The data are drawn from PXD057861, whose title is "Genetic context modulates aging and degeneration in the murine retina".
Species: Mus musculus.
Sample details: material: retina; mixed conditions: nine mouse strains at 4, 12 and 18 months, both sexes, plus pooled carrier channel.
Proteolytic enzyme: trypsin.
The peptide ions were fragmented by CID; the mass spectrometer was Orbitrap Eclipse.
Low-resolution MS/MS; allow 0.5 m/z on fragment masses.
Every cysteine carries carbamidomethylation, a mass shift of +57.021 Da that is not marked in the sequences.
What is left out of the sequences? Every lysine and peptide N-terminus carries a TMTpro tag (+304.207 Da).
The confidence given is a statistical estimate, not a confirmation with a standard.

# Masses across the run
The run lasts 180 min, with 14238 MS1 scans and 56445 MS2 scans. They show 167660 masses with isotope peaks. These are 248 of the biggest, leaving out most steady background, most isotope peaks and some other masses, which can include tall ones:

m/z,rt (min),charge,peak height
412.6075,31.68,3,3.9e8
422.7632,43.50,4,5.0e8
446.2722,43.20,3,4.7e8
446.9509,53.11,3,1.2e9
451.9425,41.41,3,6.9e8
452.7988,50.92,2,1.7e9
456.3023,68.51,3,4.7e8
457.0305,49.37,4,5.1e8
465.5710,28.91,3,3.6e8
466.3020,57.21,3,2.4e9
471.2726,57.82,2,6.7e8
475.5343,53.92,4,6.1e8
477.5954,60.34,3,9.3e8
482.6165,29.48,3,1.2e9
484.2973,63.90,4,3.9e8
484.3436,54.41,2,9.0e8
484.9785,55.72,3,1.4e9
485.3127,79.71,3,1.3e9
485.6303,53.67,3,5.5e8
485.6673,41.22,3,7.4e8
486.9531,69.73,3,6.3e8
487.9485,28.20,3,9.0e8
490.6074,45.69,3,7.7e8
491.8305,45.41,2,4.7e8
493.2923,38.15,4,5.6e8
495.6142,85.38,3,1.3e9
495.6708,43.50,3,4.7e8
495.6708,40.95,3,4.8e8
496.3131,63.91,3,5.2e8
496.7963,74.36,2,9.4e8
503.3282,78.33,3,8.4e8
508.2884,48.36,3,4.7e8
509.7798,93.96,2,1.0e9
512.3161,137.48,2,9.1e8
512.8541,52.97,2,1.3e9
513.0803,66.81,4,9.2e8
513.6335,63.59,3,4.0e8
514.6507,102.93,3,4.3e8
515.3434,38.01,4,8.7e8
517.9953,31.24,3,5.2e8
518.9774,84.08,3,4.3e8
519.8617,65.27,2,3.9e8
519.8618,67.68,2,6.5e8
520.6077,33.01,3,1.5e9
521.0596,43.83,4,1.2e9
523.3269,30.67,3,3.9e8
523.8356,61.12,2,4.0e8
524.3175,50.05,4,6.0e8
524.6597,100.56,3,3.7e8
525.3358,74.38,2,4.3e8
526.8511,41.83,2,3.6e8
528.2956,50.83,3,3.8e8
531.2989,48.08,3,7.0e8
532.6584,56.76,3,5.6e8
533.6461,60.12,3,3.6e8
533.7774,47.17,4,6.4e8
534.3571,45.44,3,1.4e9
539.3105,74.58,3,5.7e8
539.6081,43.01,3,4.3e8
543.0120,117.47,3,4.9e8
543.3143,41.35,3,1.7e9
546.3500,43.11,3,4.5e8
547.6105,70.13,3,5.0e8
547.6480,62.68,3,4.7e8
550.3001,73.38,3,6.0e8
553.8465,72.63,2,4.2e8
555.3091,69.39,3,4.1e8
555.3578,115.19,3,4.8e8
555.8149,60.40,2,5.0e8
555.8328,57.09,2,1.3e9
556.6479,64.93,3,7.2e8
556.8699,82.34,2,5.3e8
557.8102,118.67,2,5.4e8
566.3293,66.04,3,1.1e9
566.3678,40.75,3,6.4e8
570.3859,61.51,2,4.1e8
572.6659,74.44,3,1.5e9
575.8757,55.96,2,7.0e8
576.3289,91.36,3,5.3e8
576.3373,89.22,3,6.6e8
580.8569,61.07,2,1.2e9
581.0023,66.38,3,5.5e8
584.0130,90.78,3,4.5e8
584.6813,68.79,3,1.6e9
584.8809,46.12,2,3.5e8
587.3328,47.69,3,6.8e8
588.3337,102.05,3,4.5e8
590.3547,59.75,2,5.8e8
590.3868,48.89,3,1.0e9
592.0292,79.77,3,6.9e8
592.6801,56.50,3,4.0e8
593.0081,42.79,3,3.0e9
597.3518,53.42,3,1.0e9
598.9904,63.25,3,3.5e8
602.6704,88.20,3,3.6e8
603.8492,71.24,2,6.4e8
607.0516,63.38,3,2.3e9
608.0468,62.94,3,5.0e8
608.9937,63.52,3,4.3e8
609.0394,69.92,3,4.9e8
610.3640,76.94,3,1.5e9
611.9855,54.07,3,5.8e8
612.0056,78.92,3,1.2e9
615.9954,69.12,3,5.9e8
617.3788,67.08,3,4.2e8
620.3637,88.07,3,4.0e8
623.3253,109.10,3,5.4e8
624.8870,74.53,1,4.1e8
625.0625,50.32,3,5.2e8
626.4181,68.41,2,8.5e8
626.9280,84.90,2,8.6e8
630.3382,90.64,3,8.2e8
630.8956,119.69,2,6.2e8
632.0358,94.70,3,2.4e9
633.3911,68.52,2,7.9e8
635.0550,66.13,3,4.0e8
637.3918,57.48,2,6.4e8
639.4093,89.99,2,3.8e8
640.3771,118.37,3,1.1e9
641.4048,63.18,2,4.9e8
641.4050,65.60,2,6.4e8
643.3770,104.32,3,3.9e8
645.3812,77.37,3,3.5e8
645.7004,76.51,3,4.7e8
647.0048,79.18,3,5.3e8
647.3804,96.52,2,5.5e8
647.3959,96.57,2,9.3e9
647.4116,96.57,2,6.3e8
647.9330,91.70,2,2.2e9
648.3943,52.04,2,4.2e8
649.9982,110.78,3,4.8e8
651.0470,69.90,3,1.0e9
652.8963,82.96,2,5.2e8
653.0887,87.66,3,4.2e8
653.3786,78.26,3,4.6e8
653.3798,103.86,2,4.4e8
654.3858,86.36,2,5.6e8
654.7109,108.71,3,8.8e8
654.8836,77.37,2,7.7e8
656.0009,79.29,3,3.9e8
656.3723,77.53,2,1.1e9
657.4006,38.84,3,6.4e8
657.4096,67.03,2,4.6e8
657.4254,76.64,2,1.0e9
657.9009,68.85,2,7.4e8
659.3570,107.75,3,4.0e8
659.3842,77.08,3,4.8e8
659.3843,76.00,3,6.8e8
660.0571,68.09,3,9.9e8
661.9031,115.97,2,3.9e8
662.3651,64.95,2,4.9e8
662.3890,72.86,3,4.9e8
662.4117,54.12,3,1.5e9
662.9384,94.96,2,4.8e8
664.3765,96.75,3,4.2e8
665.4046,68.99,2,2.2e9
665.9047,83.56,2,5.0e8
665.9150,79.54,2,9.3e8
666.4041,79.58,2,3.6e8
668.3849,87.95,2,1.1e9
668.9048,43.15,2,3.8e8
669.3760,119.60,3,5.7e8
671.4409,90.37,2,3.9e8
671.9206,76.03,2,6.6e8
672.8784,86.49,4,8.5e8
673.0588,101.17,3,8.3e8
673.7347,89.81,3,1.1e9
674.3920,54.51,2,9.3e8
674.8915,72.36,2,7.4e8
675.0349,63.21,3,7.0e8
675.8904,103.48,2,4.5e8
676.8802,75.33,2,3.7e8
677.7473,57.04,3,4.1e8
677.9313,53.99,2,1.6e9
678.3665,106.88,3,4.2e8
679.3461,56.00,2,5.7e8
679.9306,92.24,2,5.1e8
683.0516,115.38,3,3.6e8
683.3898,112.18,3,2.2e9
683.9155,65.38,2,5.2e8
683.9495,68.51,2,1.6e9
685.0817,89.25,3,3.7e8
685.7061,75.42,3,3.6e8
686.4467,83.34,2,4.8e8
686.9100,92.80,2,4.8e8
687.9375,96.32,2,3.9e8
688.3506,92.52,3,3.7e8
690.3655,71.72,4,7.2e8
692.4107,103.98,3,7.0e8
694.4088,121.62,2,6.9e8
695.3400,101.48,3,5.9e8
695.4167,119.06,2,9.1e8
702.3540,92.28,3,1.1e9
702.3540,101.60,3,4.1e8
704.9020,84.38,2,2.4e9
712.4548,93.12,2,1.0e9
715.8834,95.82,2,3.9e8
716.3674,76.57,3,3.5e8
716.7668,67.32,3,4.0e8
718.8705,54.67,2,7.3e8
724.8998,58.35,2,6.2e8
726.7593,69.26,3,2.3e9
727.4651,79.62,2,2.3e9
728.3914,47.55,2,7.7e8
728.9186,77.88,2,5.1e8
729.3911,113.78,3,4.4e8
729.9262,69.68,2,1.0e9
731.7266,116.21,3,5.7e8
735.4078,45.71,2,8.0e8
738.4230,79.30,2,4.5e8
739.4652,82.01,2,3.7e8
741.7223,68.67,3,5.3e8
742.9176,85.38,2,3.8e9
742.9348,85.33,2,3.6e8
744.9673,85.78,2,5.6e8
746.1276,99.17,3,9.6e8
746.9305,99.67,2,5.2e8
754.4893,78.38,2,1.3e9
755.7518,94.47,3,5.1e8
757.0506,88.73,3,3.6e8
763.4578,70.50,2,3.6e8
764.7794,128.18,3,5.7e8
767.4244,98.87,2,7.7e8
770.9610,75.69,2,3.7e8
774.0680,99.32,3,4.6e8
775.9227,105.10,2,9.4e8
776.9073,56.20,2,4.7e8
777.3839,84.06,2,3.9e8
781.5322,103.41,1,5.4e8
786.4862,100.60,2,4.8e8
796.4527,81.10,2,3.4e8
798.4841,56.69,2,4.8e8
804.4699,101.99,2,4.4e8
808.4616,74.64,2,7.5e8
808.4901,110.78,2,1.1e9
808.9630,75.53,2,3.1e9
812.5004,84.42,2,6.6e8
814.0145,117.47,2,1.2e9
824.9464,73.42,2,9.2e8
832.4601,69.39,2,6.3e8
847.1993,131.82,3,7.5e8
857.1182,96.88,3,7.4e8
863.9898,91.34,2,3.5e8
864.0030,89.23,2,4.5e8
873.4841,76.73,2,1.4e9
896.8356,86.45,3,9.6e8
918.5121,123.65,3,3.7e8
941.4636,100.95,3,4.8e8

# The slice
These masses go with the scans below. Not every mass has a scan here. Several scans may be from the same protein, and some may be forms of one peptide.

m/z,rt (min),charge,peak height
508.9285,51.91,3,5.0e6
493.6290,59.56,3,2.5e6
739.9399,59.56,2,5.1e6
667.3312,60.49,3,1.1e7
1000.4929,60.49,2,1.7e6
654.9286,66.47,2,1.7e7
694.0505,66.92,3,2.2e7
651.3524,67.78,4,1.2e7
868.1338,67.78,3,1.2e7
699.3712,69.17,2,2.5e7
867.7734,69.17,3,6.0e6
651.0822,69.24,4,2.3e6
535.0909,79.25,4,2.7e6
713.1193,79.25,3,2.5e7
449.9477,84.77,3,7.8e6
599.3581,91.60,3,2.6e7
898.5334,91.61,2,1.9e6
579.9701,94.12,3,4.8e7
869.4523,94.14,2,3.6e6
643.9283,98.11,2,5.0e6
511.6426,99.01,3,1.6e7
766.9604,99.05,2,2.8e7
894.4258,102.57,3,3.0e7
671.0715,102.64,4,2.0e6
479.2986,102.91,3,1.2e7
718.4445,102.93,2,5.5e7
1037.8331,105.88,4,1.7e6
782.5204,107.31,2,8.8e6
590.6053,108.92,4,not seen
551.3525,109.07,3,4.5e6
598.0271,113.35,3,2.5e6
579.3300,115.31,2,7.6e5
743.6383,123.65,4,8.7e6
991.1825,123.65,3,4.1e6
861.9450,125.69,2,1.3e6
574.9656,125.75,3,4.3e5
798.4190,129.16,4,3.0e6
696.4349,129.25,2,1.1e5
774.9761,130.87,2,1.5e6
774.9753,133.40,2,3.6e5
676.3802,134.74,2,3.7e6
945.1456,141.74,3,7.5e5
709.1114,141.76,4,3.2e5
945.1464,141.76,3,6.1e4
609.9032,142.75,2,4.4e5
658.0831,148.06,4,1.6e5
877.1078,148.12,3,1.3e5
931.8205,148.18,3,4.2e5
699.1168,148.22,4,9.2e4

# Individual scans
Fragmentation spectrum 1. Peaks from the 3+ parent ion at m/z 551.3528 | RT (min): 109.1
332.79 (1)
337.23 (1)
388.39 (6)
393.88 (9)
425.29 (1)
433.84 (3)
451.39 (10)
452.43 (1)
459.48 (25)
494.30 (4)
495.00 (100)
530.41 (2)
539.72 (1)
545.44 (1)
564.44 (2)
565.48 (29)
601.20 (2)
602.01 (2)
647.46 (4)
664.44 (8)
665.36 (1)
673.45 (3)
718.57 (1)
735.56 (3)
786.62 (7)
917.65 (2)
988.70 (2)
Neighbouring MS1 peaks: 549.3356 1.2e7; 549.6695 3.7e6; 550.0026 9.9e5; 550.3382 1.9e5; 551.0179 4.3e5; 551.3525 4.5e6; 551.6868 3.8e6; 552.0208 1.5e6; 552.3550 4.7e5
Annotation:
451.39 y1
565.48 y2
664.44 y3
735.56 y4
433.84 y5^2+
673.45 b4
786.62 b5
393.88 b5^2+
917.65 b6
459.48 b6^2+
988.70 b7
495.00 b7^2+
647.46 y3-NH3
452.43 y1 M+1
665.36 y3 M+1
Peptide matches:
1) VVAVIMAVNK | almost certain

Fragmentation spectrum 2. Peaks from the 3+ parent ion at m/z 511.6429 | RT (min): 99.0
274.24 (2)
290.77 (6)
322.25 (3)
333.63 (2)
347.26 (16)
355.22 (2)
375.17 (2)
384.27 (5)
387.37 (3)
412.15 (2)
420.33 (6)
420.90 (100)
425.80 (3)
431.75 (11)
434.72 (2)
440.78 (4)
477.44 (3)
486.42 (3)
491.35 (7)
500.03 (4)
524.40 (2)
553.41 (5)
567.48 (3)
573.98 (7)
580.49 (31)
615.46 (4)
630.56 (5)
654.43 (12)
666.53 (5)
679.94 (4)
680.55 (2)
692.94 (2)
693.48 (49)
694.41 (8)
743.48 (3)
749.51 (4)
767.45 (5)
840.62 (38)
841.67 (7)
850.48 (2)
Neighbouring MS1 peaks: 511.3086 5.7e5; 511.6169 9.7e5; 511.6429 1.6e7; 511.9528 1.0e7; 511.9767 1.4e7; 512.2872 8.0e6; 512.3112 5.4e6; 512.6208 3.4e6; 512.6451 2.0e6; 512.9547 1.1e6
Annotation:
274.24 y2
387.37 y3
486.42 y4
615.46 y5
743.48 y6
840.62 y7
420.90 y7^2+
477.44 y8^2+
580.49 b2
693.48 b3
347.26 b3^2+
524.40 b6^2+
573.98 b7^2+
630.56 b8^2+
679.94 b9^2+
694.41 b3 M+1
841.67 y7 M+1
Peptide matches:
1) FQIPQEVLVR | almost certain

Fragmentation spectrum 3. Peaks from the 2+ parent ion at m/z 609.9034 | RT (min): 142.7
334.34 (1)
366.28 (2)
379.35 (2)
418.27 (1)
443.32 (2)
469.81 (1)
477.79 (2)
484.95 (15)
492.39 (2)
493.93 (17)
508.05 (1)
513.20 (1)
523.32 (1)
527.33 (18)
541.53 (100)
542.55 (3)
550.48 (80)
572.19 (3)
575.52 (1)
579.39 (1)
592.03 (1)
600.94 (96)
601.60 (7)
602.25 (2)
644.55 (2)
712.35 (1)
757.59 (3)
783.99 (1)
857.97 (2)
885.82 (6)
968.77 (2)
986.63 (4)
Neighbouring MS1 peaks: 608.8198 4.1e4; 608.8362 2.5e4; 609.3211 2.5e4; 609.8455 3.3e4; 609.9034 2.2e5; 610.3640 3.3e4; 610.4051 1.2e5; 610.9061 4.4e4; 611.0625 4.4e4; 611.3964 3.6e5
Annotation:
644.55 b3
757.59 b4
885.82 b5
986.63 b6
968.77 b6-H2O
600.94 precursor-H2O^2+
Peptide matches:
1) ILLLQTLT | almost certain

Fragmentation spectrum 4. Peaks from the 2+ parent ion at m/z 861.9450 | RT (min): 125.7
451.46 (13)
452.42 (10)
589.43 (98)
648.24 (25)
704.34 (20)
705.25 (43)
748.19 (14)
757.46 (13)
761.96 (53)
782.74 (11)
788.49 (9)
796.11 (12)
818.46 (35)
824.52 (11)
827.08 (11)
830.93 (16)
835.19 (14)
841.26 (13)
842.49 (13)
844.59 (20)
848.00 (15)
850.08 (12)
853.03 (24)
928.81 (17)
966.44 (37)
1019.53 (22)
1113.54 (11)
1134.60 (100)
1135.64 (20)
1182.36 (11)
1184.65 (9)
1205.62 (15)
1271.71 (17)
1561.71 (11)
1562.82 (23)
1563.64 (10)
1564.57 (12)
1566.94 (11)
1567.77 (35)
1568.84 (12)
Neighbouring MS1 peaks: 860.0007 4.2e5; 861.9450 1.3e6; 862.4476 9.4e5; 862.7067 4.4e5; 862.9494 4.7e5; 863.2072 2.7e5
Annotation:
589.43 y5
704.34 y6
966.44 y8
1113.54 y9
1184.65 y10
1271.71 y11
757.46 b4
1019.53 b6
1134.60 b7
1205.62 b8
853.03 precursor-H2O^2+
1135.64 b7 M+1
Peptide matches:
1) FSAFFDDAPVFR | almost certain

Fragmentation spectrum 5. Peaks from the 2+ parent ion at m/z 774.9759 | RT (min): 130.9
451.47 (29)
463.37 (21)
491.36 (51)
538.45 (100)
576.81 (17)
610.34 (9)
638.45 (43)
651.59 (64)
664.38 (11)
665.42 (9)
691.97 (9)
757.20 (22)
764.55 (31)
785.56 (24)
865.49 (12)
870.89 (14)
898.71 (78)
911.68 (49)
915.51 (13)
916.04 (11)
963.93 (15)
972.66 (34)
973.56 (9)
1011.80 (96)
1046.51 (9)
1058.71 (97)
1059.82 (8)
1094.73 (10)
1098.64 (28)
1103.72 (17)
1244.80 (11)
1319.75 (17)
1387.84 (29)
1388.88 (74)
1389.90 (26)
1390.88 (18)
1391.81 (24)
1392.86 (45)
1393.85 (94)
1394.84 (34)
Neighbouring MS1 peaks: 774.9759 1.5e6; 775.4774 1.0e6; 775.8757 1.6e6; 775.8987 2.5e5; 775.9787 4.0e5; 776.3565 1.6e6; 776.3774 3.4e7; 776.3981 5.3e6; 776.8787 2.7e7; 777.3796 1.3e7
Annotation:
451.47 y1
538.45 y2
651.59 y3
764.55 y4
911.68 y5
1058.71 y6
491.36 b1
638.45 b2
785.56 b3
898.71 b4
1011.80 b5
1098.64 b6
463.37 a1
610.34 a2
1059.82 y6 M+1
Peptide matches:
1) WFFLISK | more likely than not
2) WFFLLSK | less likely
These differ only by I and L, which have the same mass.

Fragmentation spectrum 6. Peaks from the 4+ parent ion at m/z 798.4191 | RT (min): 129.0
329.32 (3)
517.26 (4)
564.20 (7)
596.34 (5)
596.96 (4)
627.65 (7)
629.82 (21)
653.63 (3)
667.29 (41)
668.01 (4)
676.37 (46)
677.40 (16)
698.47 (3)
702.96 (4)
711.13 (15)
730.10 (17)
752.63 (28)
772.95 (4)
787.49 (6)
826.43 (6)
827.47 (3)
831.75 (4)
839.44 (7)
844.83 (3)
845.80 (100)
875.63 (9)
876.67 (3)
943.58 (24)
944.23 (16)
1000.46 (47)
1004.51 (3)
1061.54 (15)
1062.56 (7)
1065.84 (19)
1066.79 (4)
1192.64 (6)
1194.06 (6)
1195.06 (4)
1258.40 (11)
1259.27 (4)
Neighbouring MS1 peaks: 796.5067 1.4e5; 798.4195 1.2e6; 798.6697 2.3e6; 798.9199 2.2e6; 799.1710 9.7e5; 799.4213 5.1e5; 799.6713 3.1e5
Annotation:
329.32 y3
676.37 y6
875.63 y8
1004.51 y9
1061.54 y10
1192.64 y11
596.96 y11^2+
653.63 y12^2+
752.63 b7^2+
845.80 b8^2+
943.58 b10^2+
1000.46 b11^2+
1065.84 b12^2+
1194.06 b15^2+
1258.40 b16^2+
787.49 y7-NH3
677.40 y6 M+1
876.67 y8 M+1
1062.56 y10 M+1
Peptide matches:
1) EKEFFDVWPVLMGEAQPYSGPR | almost certain

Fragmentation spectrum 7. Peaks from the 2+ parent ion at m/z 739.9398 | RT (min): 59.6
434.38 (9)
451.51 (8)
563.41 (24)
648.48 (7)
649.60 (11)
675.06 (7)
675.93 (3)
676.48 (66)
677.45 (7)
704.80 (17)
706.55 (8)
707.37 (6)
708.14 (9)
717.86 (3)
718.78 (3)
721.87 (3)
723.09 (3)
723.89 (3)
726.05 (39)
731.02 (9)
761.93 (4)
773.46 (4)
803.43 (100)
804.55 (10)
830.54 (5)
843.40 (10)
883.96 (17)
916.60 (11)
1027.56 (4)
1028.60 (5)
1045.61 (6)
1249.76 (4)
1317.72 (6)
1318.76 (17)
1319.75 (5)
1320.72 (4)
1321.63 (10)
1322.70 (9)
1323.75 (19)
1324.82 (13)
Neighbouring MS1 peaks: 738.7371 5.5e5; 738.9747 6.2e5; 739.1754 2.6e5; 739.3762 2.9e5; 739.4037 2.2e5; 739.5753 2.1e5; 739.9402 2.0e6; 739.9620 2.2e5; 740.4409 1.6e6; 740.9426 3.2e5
Annotation:
451.51 y1
649.60 y3
706.55 y4
803.43 y5
916.60 y6
1045.61 y7
434.38 b1
563.41 b2
676.48 b3
773.46 b4
830.54 b5
1027.56 y7-H2O
648.48 a3
731.02 precursor-H2O^2+
677.45 b3 M+1
804.55 y5 M+1
Peptide matches:
1) EELPGPTK | almost certain

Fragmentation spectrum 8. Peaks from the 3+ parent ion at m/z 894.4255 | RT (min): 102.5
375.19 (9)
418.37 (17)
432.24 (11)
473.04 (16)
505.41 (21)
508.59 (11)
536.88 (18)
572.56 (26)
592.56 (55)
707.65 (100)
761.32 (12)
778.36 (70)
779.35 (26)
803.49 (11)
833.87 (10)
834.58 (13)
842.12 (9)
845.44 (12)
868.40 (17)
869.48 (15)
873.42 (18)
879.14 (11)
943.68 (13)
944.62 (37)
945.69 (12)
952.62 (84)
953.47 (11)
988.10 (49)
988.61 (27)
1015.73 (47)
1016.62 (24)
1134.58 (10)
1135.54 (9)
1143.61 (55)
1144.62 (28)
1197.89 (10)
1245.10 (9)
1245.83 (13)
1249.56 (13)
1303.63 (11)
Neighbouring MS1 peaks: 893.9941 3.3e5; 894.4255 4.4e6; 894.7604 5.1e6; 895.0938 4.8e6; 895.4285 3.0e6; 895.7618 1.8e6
Annotation:
375.19 y3
432.24 y4
592.56 y5
707.65 y6
778.36 y7
1134.58 y10
1249.56 y11
833.87 y15^2+
418.37 b1
505.41 b2
845.44 b5
944.62 b6
473.04 b6^2+
1015.73 b7
508.59 b7^2+
1143.61 b9
572.56 b9^2+
1303.63 b10
952.62 b15^2+
988.10 b16^2+
1197.89 b20^2+
873.42 y8-H2O
943.68 b15-H2O^2+
1245.10 b21-H2O^2+
779.35 y7 M+1
945.69 b6 M+1
1016.62 b7 M+1
1144.62 b9 M+1
Peptide matches:
1) LSPENVAGACEDGWLADCGSLR | almost certain

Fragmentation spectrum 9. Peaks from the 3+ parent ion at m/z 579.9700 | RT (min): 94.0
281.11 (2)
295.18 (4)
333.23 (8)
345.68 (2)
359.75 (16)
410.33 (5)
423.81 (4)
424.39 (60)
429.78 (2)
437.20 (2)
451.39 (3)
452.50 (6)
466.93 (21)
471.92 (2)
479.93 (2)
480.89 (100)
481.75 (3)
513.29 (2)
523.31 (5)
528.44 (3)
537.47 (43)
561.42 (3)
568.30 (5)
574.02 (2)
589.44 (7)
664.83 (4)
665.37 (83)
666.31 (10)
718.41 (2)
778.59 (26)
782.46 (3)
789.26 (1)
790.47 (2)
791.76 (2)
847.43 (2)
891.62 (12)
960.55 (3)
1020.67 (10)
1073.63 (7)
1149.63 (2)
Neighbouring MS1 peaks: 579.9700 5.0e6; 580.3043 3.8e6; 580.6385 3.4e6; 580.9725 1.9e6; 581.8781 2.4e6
Annotation:
568.30 y4
665.37 y5
333.23 y5^2+
778.59 y6
891.62 y7
1020.67 y8
1149.63 y9
452.50 b1
589.44 b2
295.18 b2^2+
359.75 b3^2+
960.55 b5
480.89 b5^2+
1073.63 b6
537.47 b6^2+
782.46 b10^2+
471.92 b5-H2O^2+
528.44 b6-H2O^2+
561.42 a2
424.39 a1 or b4^2+
666.31 y5 M+1
Peptide matches:
1) FHEEILPMFDR | almost certain

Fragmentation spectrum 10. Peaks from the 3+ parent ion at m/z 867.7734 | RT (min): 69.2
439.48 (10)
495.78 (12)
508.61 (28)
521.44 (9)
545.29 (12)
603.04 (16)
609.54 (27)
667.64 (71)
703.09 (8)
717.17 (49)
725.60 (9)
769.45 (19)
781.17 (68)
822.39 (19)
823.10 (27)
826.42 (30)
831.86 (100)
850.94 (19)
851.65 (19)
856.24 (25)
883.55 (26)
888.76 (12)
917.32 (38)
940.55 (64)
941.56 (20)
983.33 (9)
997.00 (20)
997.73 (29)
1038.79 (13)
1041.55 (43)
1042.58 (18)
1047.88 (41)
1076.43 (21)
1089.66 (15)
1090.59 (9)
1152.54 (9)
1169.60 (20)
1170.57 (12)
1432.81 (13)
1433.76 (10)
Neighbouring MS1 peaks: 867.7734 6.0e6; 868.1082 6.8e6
Annotation:
609.54 y3
769.45 y4
826.42 y5
883.55 y6
940.55 y7
1041.55 y8
521.44 y8^2+
1169.60 y9
439.48 b5^2+
495.78 b6^2+
1089.66 b7
545.29 b7^2+
603.04 b8^2+
667.64 b9^2+
1432.81 b10
717.17 b10^2+
781.17 b11^2+
831.86 b12^2+
888.76 b14^2+
917.32 b15^2+
997.00 b16^2+
1047.88 b17^2+
1076.43 b18^2+
822.39 b12-H2O^2+
850.94 b13-H2O^2+
941.56 y7 M+1
1042.58 y8 M+1
1090.59 b7 M+1
1170.57 y9 M+1
1433.76 b10 M+1
Peptide matches:
1) HGCAFLVDEVQTGGGCTGK | almost certain

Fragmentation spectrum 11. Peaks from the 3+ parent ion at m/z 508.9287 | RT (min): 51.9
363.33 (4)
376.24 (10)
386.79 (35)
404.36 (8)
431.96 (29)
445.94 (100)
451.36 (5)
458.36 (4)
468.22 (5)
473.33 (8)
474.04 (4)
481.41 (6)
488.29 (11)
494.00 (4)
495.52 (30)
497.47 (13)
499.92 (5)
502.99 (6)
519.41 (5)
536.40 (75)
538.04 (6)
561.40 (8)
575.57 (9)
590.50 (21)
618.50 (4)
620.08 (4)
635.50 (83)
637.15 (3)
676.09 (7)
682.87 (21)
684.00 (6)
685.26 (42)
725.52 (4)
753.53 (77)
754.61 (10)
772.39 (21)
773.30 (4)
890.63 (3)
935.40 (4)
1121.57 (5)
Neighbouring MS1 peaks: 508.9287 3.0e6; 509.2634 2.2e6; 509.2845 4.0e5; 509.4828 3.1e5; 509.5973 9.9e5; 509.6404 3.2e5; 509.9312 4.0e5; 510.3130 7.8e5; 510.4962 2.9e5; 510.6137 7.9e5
Annotation:
376.24 y3
536.40 y4
635.50 y5
772.39 y6
386.79 y6^2+
935.40 y7
468.22 y7^2+
1121.57 y8
561.40 y8^2+
404.36 b1
590.50 b2
753.53 b3
890.63 b4
445.94 b4^2+
495.52 b5^2+
575.57 b6^2+
676.09 b8^2+
725.52 a3
754.61 b3 M+1
773.30 y6 M+1
Peptide matches:
1) VWYHVCSNR | almost certain

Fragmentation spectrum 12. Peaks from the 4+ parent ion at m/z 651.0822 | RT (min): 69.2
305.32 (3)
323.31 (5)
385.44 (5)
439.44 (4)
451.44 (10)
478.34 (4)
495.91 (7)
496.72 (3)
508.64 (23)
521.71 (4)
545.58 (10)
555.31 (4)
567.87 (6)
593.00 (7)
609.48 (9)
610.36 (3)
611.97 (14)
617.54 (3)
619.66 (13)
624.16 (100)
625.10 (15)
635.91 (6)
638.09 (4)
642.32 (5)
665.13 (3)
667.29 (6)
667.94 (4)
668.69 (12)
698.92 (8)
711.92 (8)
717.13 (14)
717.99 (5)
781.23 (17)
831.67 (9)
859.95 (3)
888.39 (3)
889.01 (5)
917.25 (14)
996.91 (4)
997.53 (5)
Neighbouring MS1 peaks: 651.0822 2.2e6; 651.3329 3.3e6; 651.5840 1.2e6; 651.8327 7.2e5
The same neutral mass as scan 10, in a different charge state and at about the same time. The peaks in common include that scan's b5^2+, b6^2+, b7^2+, b10^2+, b11^2+, b12^2+, b15^2+ and y3.
Annotation:
451.44 y1
508.64 y2
609.48 y3
305.32 y3^2+
385.44 y4^2+
439.44 b5^2+
495.91 b6^2+
545.58 b7^2+
717.13 b10^2+
781.23 b11^2+
831.67 b12^2+
859.95 b13^2+
917.25 b15^2+
610.36 y3 M+1
Peptide matches:
1) HGCAFLVDEVQTGGGCTGK | almost certain

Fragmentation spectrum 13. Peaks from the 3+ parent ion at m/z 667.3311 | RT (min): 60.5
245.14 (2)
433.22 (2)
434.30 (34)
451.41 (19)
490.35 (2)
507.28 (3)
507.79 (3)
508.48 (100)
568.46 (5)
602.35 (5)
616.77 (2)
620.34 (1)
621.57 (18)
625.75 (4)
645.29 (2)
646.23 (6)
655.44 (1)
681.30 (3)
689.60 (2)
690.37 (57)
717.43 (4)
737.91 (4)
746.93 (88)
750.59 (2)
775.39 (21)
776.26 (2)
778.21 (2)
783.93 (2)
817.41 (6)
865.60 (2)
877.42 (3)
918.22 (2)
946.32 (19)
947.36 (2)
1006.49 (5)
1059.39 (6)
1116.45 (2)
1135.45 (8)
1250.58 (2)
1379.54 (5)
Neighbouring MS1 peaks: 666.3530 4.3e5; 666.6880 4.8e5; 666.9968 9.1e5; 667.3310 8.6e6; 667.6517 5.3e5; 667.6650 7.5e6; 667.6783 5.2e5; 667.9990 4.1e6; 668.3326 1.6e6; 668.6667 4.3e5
Annotation:
451.41 y1
508.48 y2
621.57 y3
750.59 y4
865.60 y5
434.30 b1
602.35 b3
717.43 b4
877.42 b5
1006.49 b6
1135.45 b7
568.46 b7^2+
1250.58 b8
625.75 b8^2+
1379.54 b9
690.37 b9^2+
746.93 b10^2+
490.35 y2-H2O
681.30 b9-H2O^2+
737.91 b10-H2O^2+
Peptide matches:
1) EPADCEEDELGK | almost certain

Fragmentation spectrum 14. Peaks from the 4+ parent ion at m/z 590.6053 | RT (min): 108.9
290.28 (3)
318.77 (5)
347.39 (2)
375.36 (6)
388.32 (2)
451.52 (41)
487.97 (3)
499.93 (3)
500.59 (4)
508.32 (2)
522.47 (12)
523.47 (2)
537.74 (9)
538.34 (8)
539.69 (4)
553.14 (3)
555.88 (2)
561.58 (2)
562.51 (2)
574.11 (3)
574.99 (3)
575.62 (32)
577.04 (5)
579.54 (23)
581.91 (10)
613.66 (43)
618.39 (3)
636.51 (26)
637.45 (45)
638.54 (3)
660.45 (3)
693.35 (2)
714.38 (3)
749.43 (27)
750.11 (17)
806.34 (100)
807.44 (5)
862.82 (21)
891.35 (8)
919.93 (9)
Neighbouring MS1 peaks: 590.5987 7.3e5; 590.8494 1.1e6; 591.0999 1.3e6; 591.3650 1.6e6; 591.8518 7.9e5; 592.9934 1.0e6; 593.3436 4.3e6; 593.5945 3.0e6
Annotation:
451.52 y1
522.47 y2
579.54 y3
290.28 y3^2+
636.51 y4
318.77 y4^2+
375.36 y5^2+
806.34 b12^2+
891.35 b14^2+
919.93 b15^2+
561.58 y3-H2O
749.43 y5 or b11^2+
862.82 y6 or b13^2+
523.47 y2 M+1
Peptide matches:
1) ALESPE(-18.01)RPFLAILGGAK | less likely
2) ALES(-18.01)PERPFLAILGGAK | less likely
3) ALE(-18.01)SPERPFLAILGGAK | less likely
Same sequence; the site is what is uncertain.

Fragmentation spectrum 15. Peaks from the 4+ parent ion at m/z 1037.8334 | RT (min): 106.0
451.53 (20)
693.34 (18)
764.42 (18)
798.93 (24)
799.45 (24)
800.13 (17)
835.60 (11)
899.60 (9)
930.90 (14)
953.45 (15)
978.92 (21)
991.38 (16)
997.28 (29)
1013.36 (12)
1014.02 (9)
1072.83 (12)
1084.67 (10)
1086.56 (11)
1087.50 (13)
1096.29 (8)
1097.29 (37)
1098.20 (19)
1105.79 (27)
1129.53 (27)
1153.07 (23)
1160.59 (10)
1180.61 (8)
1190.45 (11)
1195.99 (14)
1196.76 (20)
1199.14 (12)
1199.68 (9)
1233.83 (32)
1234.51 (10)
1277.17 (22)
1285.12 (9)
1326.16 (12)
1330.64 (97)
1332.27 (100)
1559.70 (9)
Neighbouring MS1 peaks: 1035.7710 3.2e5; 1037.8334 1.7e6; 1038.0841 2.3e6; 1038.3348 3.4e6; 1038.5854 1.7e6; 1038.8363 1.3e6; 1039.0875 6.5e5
Annotation:
693.34 y3
764.42 y4
835.60 y5
1160.59 y8
1084.67 y14^2+
1199.14 y16^2+
1277.17 y18^2+
1105.79 y25^3+
798.93 b12^2+
1097.29 b18^2+
1559.70 b23^2+
1195.99 b28^3+
1233.83 b29^3+
Peptide matches:
1) SVVLMSHLGRPDGVPMPDKYSLEPVAAELK | highly likely

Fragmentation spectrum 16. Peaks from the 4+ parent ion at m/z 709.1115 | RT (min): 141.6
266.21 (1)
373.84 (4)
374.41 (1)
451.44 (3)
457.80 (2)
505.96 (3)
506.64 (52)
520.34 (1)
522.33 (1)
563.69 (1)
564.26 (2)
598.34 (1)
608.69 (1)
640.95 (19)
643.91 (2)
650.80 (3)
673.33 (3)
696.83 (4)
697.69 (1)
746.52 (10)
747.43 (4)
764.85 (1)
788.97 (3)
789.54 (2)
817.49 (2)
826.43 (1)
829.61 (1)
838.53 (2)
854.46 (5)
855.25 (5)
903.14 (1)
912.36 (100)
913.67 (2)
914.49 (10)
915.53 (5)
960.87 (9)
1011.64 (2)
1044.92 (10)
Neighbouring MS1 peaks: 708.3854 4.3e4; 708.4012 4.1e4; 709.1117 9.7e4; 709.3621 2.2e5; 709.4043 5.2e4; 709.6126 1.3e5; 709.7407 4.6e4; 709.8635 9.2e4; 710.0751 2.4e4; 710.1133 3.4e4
Annotation:
746.52 y6
373.84 y6^2+
914.49 y8
506.64 y9^2+
788.97 b11^2+
854.46 b12^2+
912.36 b13^2+
960.87 b14^2+
1044.92 b16^2+
747.43 y6 M+1
915.53 y8 M+1
Peptide matches:
1) LGIDDLVHFDFMDPPAPETLMR | highly likely

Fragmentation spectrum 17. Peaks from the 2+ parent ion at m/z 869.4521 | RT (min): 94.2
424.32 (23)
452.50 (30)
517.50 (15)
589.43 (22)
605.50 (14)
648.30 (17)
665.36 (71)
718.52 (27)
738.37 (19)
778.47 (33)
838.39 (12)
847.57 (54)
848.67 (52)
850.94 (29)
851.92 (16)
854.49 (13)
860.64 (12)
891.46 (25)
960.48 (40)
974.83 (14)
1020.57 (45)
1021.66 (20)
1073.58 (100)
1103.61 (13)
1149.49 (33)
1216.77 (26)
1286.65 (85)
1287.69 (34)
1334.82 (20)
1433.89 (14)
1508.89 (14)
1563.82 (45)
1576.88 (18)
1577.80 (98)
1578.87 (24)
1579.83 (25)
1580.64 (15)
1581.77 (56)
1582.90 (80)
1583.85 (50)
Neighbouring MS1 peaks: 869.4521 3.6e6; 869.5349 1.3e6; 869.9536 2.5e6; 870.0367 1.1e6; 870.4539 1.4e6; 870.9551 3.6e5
The same neutral mass as scan 9, at another charge and at about the same time. The peaks in common include scan 9's b2, b5, b6, y5, y6, y7, y8 and y9.
Annotation:
665.36 y5
778.47 y6
891.46 y7
1020.57 y8
1149.49 y9
1286.65 y10
452.50 b1
589.43 b2
718.52 b3
847.57 b4
960.48 b5
1073.58 b6
1563.82 b10
648.30 y5-NH3
424.32 a1
860.64 precursor-H2O^2+
1021.66 y8 M+1
1287.69 y10 M+1
Peptide matches:
1) FHEEILPMFDR | almost certain

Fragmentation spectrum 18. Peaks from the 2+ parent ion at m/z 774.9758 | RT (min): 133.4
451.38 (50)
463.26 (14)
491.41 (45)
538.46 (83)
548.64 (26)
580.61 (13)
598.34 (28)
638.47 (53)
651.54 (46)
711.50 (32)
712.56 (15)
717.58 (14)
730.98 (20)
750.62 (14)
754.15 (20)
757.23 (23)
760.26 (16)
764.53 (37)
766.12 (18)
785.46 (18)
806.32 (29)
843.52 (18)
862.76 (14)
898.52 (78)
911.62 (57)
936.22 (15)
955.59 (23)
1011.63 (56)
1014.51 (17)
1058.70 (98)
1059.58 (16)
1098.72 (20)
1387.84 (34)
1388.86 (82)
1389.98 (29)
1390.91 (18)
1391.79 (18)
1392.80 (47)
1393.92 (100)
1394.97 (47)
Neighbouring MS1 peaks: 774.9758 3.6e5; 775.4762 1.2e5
Annotation:
451.38 y1
538.46 y2
651.54 y3
764.53 y4
911.62 y5
1058.70 y6
491.41 b1
638.47 b2
785.46 b3
898.52 b4
1011.63 b5
1098.72 b6
463.26 a1
766.12 precursor-H2O^2+
1059.58 y6 M+1
Peptide matches:
1) WFFLISK | more likely than not
2) WFFLLSK | less likely
These differ only by I and L, which have the same mass.

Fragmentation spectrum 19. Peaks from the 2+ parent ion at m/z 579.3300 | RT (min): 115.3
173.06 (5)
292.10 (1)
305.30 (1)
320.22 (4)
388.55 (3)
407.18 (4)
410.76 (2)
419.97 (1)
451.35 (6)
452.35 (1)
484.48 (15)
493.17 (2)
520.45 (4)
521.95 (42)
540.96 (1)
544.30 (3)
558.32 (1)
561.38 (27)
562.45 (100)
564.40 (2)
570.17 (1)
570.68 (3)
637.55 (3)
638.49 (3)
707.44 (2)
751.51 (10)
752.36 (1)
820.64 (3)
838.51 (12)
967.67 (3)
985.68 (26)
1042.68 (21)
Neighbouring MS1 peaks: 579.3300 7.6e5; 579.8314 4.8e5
Annotation:
173.06 y2
320.22 y3
407.18 y4
520.45 y5
751.51 b4
838.51 b5
985.68 b6
1042.68 b7
820.64 b5-H2O
967.67 b6-H2O
752.36 b4 M+1
Peptide matches:
1) VAYISFGP | almost certain

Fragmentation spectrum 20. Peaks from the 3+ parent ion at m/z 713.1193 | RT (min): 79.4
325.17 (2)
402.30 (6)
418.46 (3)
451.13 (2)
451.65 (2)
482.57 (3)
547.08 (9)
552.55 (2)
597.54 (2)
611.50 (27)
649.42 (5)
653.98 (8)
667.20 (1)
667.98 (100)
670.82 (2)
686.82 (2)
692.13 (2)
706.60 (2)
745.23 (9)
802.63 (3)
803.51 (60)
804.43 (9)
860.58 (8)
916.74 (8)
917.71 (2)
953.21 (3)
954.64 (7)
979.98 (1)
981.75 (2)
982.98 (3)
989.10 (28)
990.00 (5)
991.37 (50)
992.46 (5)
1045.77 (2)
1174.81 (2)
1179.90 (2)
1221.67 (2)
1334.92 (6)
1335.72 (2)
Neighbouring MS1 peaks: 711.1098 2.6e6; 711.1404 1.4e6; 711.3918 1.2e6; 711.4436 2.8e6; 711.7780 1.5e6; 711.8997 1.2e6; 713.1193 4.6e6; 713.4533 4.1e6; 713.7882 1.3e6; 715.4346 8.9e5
Relative to scan 7, the neutral mass is about 658.47 Da heavier. Recurring here: that scan's y3, y4, y5, y6 and y7. Shifted by that mass: scan 7's b3 to 1334.92 (b6 here).
Annotation:
552.55 y2
649.42 y3
706.60 y4
803.51 y5
402.30 y5^2+
916.74 y6
1045.77 y7
1174.81 y8
860.58 y10^2+
418.46 b1
482.57 b3^2+
547.08 b4^2+
611.50 b5^2+
1334.92 b6
667.98 b6^2+
745.23 b8^2+
917.71 y6 M+1
Peptide matches:
1) ILKEELPGPTK | almost certain

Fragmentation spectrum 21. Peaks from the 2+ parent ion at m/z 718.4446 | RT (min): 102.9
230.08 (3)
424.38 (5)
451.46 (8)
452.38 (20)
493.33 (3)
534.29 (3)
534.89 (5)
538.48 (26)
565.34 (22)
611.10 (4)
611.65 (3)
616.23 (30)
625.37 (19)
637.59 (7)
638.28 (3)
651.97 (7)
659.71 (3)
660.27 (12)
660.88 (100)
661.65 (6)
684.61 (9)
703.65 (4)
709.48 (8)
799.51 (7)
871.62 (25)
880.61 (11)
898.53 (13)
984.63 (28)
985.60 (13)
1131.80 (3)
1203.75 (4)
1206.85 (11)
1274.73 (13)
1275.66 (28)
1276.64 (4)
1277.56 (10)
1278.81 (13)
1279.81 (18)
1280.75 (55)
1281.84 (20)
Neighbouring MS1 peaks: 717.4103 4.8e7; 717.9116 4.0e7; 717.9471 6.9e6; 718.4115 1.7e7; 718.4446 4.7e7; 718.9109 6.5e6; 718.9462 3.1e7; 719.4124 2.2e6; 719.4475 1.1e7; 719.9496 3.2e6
Annotation:
451.46 y1
538.48 y2
637.59 y3
871.62 y5
984.63 y6
452.38 b1
565.34 b2
799.51 b4
898.53 b5
880.61 b5-H2O
424.38 a1
684.61 a3
709.48 precursor-H2O^2+
Peptide matches:
1) FLFSVSK | highly likely

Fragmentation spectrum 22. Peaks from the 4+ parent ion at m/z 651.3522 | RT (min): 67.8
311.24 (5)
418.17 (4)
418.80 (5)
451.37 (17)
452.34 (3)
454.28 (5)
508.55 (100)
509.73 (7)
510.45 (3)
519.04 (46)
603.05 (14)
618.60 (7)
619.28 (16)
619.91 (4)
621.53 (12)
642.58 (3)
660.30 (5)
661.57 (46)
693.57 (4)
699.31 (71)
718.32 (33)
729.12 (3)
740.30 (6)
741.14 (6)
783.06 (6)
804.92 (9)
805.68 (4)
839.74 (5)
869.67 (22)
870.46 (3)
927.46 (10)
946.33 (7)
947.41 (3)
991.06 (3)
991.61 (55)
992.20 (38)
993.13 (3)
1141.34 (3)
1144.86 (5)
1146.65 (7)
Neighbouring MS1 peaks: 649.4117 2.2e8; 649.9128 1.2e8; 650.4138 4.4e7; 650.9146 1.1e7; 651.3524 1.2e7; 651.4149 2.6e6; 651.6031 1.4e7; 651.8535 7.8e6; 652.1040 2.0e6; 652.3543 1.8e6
Relative to scan 13, the neutral mass is about 602.41 Da heavier. Shared peaks include that scan's y1, y2 and y3. Shifted by that mass, divided by the ion's charge: scan 13's b7^2+ to 869.67 (b10^2+ here), b8^2+ to 927.46 (b11^2+ here), b9^2+ to 991.61 (b12^2+ here).
Annotation:
451.37 y1
508.55 y2
621.53 y3
642.58 y8^2+
519.04 b4^2+
603.05 b6^2+
804.92 b9^2+
869.67 b10^2+
927.46 b11^2+
991.61 b12^2+
452.34 y1 M+1
509.73 y2 M+1
Peptide matches:
1) LGKEPADCEEDELGK | almost certain

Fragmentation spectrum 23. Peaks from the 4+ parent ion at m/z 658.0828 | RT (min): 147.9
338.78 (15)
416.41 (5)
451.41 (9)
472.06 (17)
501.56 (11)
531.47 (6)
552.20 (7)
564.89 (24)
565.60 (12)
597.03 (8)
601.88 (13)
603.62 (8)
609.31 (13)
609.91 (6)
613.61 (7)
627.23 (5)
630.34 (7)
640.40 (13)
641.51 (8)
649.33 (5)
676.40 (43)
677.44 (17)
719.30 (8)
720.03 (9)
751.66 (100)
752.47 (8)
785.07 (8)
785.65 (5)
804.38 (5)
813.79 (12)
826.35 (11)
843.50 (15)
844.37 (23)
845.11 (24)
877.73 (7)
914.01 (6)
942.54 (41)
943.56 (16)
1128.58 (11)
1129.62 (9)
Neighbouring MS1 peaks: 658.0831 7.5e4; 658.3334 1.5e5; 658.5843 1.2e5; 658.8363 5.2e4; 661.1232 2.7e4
Relative to scan 6, the neutral mass is about 561.35 Da lighter. The peaks in common include scan 6's y6 and y11^2+. Shifted by that mass, divided by the ion's charge: that scan's b7^2+ to 472.06 (b5^2+ here), b8^2+ to 564.89 (b6^2+ here), b12^2+ to 785.07 (b10^2+ here).
Annotation:
416.41 y4
676.40 y6
338.78 y6^2+
804.38 y7
531.47 y10^2+
597.03 y11^2+
751.66 y14^2+
844.37 y15^2+
843.50 b4
942.54 b5
472.06 b5^2+
1128.58 b6
564.89 b6^2+
785.07 b10^2+
813.79 b11^2+
677.44 y6 M+1
943.56 b5 M+1
1129.62 b6 M+1
Peptide matches:
1) EFFDVWPVLMGEAQPYSGPR | highly likely

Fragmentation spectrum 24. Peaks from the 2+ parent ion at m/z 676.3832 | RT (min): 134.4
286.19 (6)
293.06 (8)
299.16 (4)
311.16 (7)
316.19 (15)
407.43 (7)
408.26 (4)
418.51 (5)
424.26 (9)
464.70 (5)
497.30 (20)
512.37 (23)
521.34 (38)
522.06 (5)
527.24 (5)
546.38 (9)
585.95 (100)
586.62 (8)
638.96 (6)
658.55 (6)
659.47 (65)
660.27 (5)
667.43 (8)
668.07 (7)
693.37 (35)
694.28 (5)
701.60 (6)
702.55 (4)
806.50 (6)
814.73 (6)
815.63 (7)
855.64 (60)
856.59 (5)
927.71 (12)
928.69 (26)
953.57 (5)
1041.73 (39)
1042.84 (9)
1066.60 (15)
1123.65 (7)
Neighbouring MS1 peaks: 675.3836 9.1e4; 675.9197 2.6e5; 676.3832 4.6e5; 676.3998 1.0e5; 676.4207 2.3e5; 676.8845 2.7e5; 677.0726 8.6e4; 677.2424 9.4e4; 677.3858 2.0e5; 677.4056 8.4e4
Annotation:
311.16 y2
497.30 y3
693.37 y5
806.50 y6
546.38 b2
659.47 b3
855.64 b5
1041.73 b6
293.06 y2-H2O
667.43 precursor-H2O^2+
660.27 b3 M+1
694.28 y5 M+1
856.59 b5 M+1
1042.84 b6 M+1
Peptide matches:
1) LQLPVWEY | almost certain

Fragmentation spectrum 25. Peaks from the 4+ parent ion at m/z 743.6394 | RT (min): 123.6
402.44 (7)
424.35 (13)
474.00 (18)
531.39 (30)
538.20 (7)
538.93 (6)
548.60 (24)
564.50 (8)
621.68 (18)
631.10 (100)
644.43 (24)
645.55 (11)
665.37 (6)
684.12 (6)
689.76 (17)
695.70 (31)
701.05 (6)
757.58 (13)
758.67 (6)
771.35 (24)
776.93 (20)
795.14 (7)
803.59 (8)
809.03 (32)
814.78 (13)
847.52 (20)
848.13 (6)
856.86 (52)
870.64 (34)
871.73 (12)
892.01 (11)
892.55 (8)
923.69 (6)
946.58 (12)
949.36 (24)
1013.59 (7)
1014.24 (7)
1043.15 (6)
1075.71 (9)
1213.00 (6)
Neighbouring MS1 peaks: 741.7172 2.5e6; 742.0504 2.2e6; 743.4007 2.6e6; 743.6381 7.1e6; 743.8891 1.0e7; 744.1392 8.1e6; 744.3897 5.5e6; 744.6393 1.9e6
Annotation:
402.44 y3
531.39 y4
644.43 y5
757.58 y6
870.64 y7
684.12 y13^2+
776.93 y15^2+
856.86 y16^2+
892.01 y17^2+
949.36 y18^2+
1013.59 y19^2+
847.52 b5
424.35 b5^2+
946.58 b6
474.00 b6^2+
1075.71 b7
631.10 b9^2+
803.59 b12^2+
645.55 y5 M+1
758.67 y6 M+1
871.73 y7 M+1
Peptide matches:
1) CVGPEVENACANPAAGTVILLENLR | almost certain

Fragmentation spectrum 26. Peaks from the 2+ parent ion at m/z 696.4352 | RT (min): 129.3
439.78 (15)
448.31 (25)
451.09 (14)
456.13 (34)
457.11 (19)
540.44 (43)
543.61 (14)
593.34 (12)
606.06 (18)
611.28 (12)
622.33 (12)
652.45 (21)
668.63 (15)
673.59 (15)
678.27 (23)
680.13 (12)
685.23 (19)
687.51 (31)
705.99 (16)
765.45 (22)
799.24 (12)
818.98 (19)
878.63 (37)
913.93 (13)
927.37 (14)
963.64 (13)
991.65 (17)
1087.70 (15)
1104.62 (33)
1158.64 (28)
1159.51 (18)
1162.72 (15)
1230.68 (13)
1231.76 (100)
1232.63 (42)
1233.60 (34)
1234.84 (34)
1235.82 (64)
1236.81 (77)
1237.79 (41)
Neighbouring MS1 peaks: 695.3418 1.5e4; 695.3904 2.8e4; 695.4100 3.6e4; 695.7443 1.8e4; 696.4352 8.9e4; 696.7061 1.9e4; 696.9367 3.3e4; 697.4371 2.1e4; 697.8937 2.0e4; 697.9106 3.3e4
Annotation:
652.45 b3
765.45 b4
878.63 b5
991.65 b6
1104.62 b7
963.64 a6
687.51 precursor-H2O^2+
Peptide matches:
1) SEMLLLLLR | highly likely

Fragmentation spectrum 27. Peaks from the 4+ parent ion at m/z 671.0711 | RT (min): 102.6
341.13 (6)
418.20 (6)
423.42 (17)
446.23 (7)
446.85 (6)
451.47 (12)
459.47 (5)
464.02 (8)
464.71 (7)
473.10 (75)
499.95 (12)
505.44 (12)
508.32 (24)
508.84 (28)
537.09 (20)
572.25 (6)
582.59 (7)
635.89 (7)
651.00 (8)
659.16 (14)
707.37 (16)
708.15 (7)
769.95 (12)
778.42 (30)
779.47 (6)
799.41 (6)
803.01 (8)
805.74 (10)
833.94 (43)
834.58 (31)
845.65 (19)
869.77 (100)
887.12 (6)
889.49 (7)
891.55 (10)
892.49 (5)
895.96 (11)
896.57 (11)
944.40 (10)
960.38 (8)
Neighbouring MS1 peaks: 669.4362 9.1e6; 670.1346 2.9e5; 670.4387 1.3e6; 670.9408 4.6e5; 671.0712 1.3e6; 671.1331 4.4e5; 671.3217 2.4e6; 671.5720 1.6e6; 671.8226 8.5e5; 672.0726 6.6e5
Same neutral mass as scan 8, at another charge and at about the same time. The peaks in common include that scan's b2, b5, b6^2+, y6, y7 and y15^2+.
Annotation:
707.37 y6
778.42 y7
891.55 y8
446.23 y8^2+
769.95 y13^2+
805.74 y14^2+
833.94 y15^2+
869.77 y16^2+
505.44 b2
845.65 b5
423.42 b5^2+
473.10 b6^2+
537.09 b8^2+
803.01 b13^2+
895.96 b14^2+
887.12 b14-H2O^2+
779.47 y7 M+1
892.49 y8 M+1
Peptide matches:
1) LSPENVAGACEDGWLADCGSLR | highly likely

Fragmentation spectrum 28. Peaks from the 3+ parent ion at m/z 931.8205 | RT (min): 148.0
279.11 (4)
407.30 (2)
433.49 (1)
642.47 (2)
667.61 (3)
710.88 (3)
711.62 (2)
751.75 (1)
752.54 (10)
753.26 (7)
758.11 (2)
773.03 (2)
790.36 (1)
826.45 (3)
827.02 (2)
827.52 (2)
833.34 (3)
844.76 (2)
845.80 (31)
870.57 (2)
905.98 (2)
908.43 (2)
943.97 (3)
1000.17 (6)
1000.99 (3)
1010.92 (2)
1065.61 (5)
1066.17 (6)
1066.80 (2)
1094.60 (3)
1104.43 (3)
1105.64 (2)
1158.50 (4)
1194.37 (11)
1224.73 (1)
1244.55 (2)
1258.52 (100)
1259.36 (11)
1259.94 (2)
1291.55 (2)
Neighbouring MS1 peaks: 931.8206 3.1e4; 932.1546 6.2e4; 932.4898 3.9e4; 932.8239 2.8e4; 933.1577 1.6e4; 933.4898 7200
Against scan 6, the neutral mass is about 397.21 Da lighter. The peaks in common include that scan's b7^2+, b8^2+, b10^2+, b11^2+, b12^2+, b15^2+ and b16^2+. Moved by the same mass: that scan's y6 to 279.11 (y2 here).
Annotation:
279.11 y2
407.30 y3
1104.43 y10
752.54 b7^2+
845.80 b8^2+
943.97 b10^2+
1000.17 b11^2+
1065.61 b12^2+
1158.50 b14^2+
1194.37 b15^2+
1258.52 b16^2+
Peptide matches:
1) EKEFFDVWPVLMGEAQPY | almost certain

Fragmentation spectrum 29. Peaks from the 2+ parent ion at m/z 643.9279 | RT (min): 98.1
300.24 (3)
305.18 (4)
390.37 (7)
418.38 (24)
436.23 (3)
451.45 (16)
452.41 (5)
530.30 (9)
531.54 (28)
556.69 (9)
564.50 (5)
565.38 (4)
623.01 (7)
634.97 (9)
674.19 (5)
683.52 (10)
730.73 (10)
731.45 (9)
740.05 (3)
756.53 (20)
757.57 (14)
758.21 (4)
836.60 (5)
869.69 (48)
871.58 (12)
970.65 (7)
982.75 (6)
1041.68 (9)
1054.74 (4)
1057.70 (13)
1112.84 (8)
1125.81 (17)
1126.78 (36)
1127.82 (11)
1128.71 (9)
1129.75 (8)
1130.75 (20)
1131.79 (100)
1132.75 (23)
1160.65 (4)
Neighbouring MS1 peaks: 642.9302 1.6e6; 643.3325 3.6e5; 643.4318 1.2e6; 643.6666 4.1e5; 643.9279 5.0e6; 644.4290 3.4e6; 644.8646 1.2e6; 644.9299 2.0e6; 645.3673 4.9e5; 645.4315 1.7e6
Annotation:
530.30 y6
756.53 y8
869.69 y9
418.38 b1
531.54 b2
871.58 b6
970.65 b7
1041.68 b8
1112.84 b9
300.24 y3-NH3
390.37 a1
634.97 precursor-H2O^2+
Peptide matches:
1) LLIIGGVAAR | almost certain

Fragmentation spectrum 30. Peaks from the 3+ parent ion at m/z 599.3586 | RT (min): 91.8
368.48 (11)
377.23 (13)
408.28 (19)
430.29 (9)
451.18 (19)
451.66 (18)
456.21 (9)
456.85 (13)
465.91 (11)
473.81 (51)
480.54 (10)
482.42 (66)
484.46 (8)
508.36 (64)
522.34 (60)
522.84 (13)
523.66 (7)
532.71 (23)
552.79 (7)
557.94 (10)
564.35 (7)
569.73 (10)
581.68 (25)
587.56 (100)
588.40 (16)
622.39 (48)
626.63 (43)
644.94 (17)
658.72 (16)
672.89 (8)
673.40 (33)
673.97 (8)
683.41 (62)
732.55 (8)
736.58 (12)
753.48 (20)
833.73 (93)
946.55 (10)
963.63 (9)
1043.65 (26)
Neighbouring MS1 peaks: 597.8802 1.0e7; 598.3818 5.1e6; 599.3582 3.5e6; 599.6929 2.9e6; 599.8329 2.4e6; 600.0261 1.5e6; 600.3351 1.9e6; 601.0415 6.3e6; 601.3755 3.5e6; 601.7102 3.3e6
Annotation:
451.18 y1
508.36 y2
622.39 y3
753.48 y4
377.23 y4^2+
963.63 y6
482.42 y6^2+
532.71 y7^2+
732.55 b4
833.73 b5
465.91 b6^2+
1043.65 b7
522.34 b7^2+
587.56 b8^2+
644.94 b9^2+
673.40 b10^2+
946.55 y6-NH3
408.28 b5-H2O^2+
456.85 b6-H2O^2+
Peptide matches:
1) NILSTPIMNGK | almost certain

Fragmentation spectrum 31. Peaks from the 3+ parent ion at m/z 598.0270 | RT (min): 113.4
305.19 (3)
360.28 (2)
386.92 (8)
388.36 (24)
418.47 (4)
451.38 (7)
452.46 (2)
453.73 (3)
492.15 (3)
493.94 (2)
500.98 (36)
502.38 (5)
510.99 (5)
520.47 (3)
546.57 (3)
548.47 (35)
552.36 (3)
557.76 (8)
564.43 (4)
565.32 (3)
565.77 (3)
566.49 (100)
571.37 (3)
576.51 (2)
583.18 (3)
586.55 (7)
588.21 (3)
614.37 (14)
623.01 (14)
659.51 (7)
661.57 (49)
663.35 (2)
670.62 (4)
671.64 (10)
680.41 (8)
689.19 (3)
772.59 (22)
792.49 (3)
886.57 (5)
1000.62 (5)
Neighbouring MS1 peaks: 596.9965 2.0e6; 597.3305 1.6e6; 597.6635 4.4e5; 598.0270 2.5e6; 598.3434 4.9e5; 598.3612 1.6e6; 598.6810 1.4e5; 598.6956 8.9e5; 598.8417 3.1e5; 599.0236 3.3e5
Annotation:
451.38 y1
548.47 y2
661.57 y3
792.49 y4
453.73 y5^2+
510.99 y6^2+
418.47 b1
659.51 b3
772.59 b4
886.57 b5
1000.62 b6
500.98 b6^2+
566.49 b7^2+
623.01 b8^2+
671.64 b9^2+
452.46 y1 M+1
Peptide matches:
1) IQLINNMLD(-18.01)K | highly likely

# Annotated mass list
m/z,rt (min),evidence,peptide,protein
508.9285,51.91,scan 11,VWYHVCSNR,Ddx1
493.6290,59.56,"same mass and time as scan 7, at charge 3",EELPGPTK,Pde6b
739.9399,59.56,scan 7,EELPGPTK,Pde6b
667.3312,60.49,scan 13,EPADCEEDELGK,Pde6b
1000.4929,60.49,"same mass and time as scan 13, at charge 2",EPADCEEDELGK,Pde6b
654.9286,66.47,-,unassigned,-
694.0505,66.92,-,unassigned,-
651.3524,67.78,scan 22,LGKEPADCEEDELGK,Pde6b
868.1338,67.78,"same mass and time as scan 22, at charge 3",LGKEPADCEEDELGK,Pde6b
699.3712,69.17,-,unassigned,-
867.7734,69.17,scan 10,HGCAFLVDEVQTGGGCTGK,Abat
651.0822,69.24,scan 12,HGCAFLVDEVQTGGGCTGK,Abat
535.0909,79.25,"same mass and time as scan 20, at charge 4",ILKEELPGPTK,Pde6b
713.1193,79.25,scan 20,ILKEELPGPTK,Pde6b
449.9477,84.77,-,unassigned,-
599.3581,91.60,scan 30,NILSTPIMNGK,Pde6b
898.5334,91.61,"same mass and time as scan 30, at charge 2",NILSTPIMNGK,Pde6b
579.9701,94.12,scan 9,FHEEILPMFDR,Pde6b
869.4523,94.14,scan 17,FHEEILPMFDR,Pde6b
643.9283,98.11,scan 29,LLIIGGVAAR,Ddx1
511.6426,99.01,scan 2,FQIPQEVLVR,Pde6b
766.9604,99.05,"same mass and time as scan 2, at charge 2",FQIPQEVLVR,Pde6b
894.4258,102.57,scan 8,LSPENVAGACEDGWLADCGSLR,Pde6b
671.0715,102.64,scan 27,LSPENVAGACEDGWLADCGSLR,Pde6b
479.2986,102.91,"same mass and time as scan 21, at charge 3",FLFSVSK,Pde6b
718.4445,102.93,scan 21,FLFSVSK,Pde6b
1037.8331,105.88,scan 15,SVVLMSHLGRPDGVPMPDKYSLEPVAAELK,Pgk1
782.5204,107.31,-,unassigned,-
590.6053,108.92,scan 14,ALESPE(-18.01)RPFLAILGGAK (site uncertain),Pgk1
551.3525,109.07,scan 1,VVAVIMAVNK,Pde6b
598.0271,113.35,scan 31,IQLINNMLD(-18.01)K,Pgk1
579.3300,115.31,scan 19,VAYISFGP,Rpl14
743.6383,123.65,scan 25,CVGPEVENACANPAAGTVILLENLR,Pgk1
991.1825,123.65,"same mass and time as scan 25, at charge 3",CVGPEVENACANPAAGTVILLENLR,Pgk1
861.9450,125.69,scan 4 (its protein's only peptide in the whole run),FSAFFDDAPVFR,Dhx16 (rests on one peptide)
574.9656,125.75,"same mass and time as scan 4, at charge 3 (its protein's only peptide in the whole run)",FSAFFDDAPVFR,Dhx16 (rests on one peptide)
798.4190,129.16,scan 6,EKEFFDVWPVLMGEAQPYSGPR,Pde6b
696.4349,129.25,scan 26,SEMLLLLLR,Ints10
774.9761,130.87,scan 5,WFFLISK (I or L uncertain),Nedd4 (or a close relative)
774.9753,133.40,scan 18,WFFLISK (I or L uncertain),Nedd4 (or a close relative)
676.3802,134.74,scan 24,LQLPVWEY,Dhx15
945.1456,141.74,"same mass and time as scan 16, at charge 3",LGIDDLVHFDFMDPPAPETLMR,Dhx15
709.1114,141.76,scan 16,LGIDDLVHFDFMDPPAPETLMR,Dhx15
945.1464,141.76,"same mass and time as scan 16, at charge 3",LGIDDLVHFDFMDPPAPETLMR,Dhx15
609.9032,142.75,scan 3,ILLLQTLT,Ints10
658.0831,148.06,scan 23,EFFDVWPVLMGEAQPYSGPR,Pde6b
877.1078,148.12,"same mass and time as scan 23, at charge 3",EFFDVWPVLMGEAQPYSGPR,Pde6b
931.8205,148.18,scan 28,EKEFFDVWPVLMGEAQPY,Pde6b
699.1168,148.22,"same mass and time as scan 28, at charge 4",EKEFFDVWPVLMGEAQPY,Pde6b

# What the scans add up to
- Scans 1, 2, 6, 7, 8, 9, 13, 17, 20, 21, 22, 23, 27, 28 and 30: 13 peptides of Rod cGMP-specific 3',5'-cyclic phosphodiesterase subunit beta (Pde6b, P23440). These scans cover residues 27-48, 174-184, 186-195, 283-304, 473-498, 533-549 and 789-799 of its 856 residues.
- Scans 3 and 26: 2 peptides of Integrator complex subunit 10 (Ints10, Q8K2A7). These scans cover residues 129-137 and 703-710 of its 710 residues.
- Scans 11 and 29: 2 peptides of ATP-dependent RNA helicase DDX1 (Ddx1, Q91VR5). These scans cover residues 321-330 and 626-634 of its 740 residues.
- Scans 14, 15, 25 and 31: 4 peptides of Phosphoglycerate kinase 1 (Pgk1, P09411). These scans cover residues 57-86, 99-123, 200-216 and 221-230 of its 417 residues.
- Scans 16 and 24: 2 peptides of ATP-dependent RNA helicase DHX15 (Dhx15, O35286). These scans cover residues 135-142 and 517-538 of its 795 residues.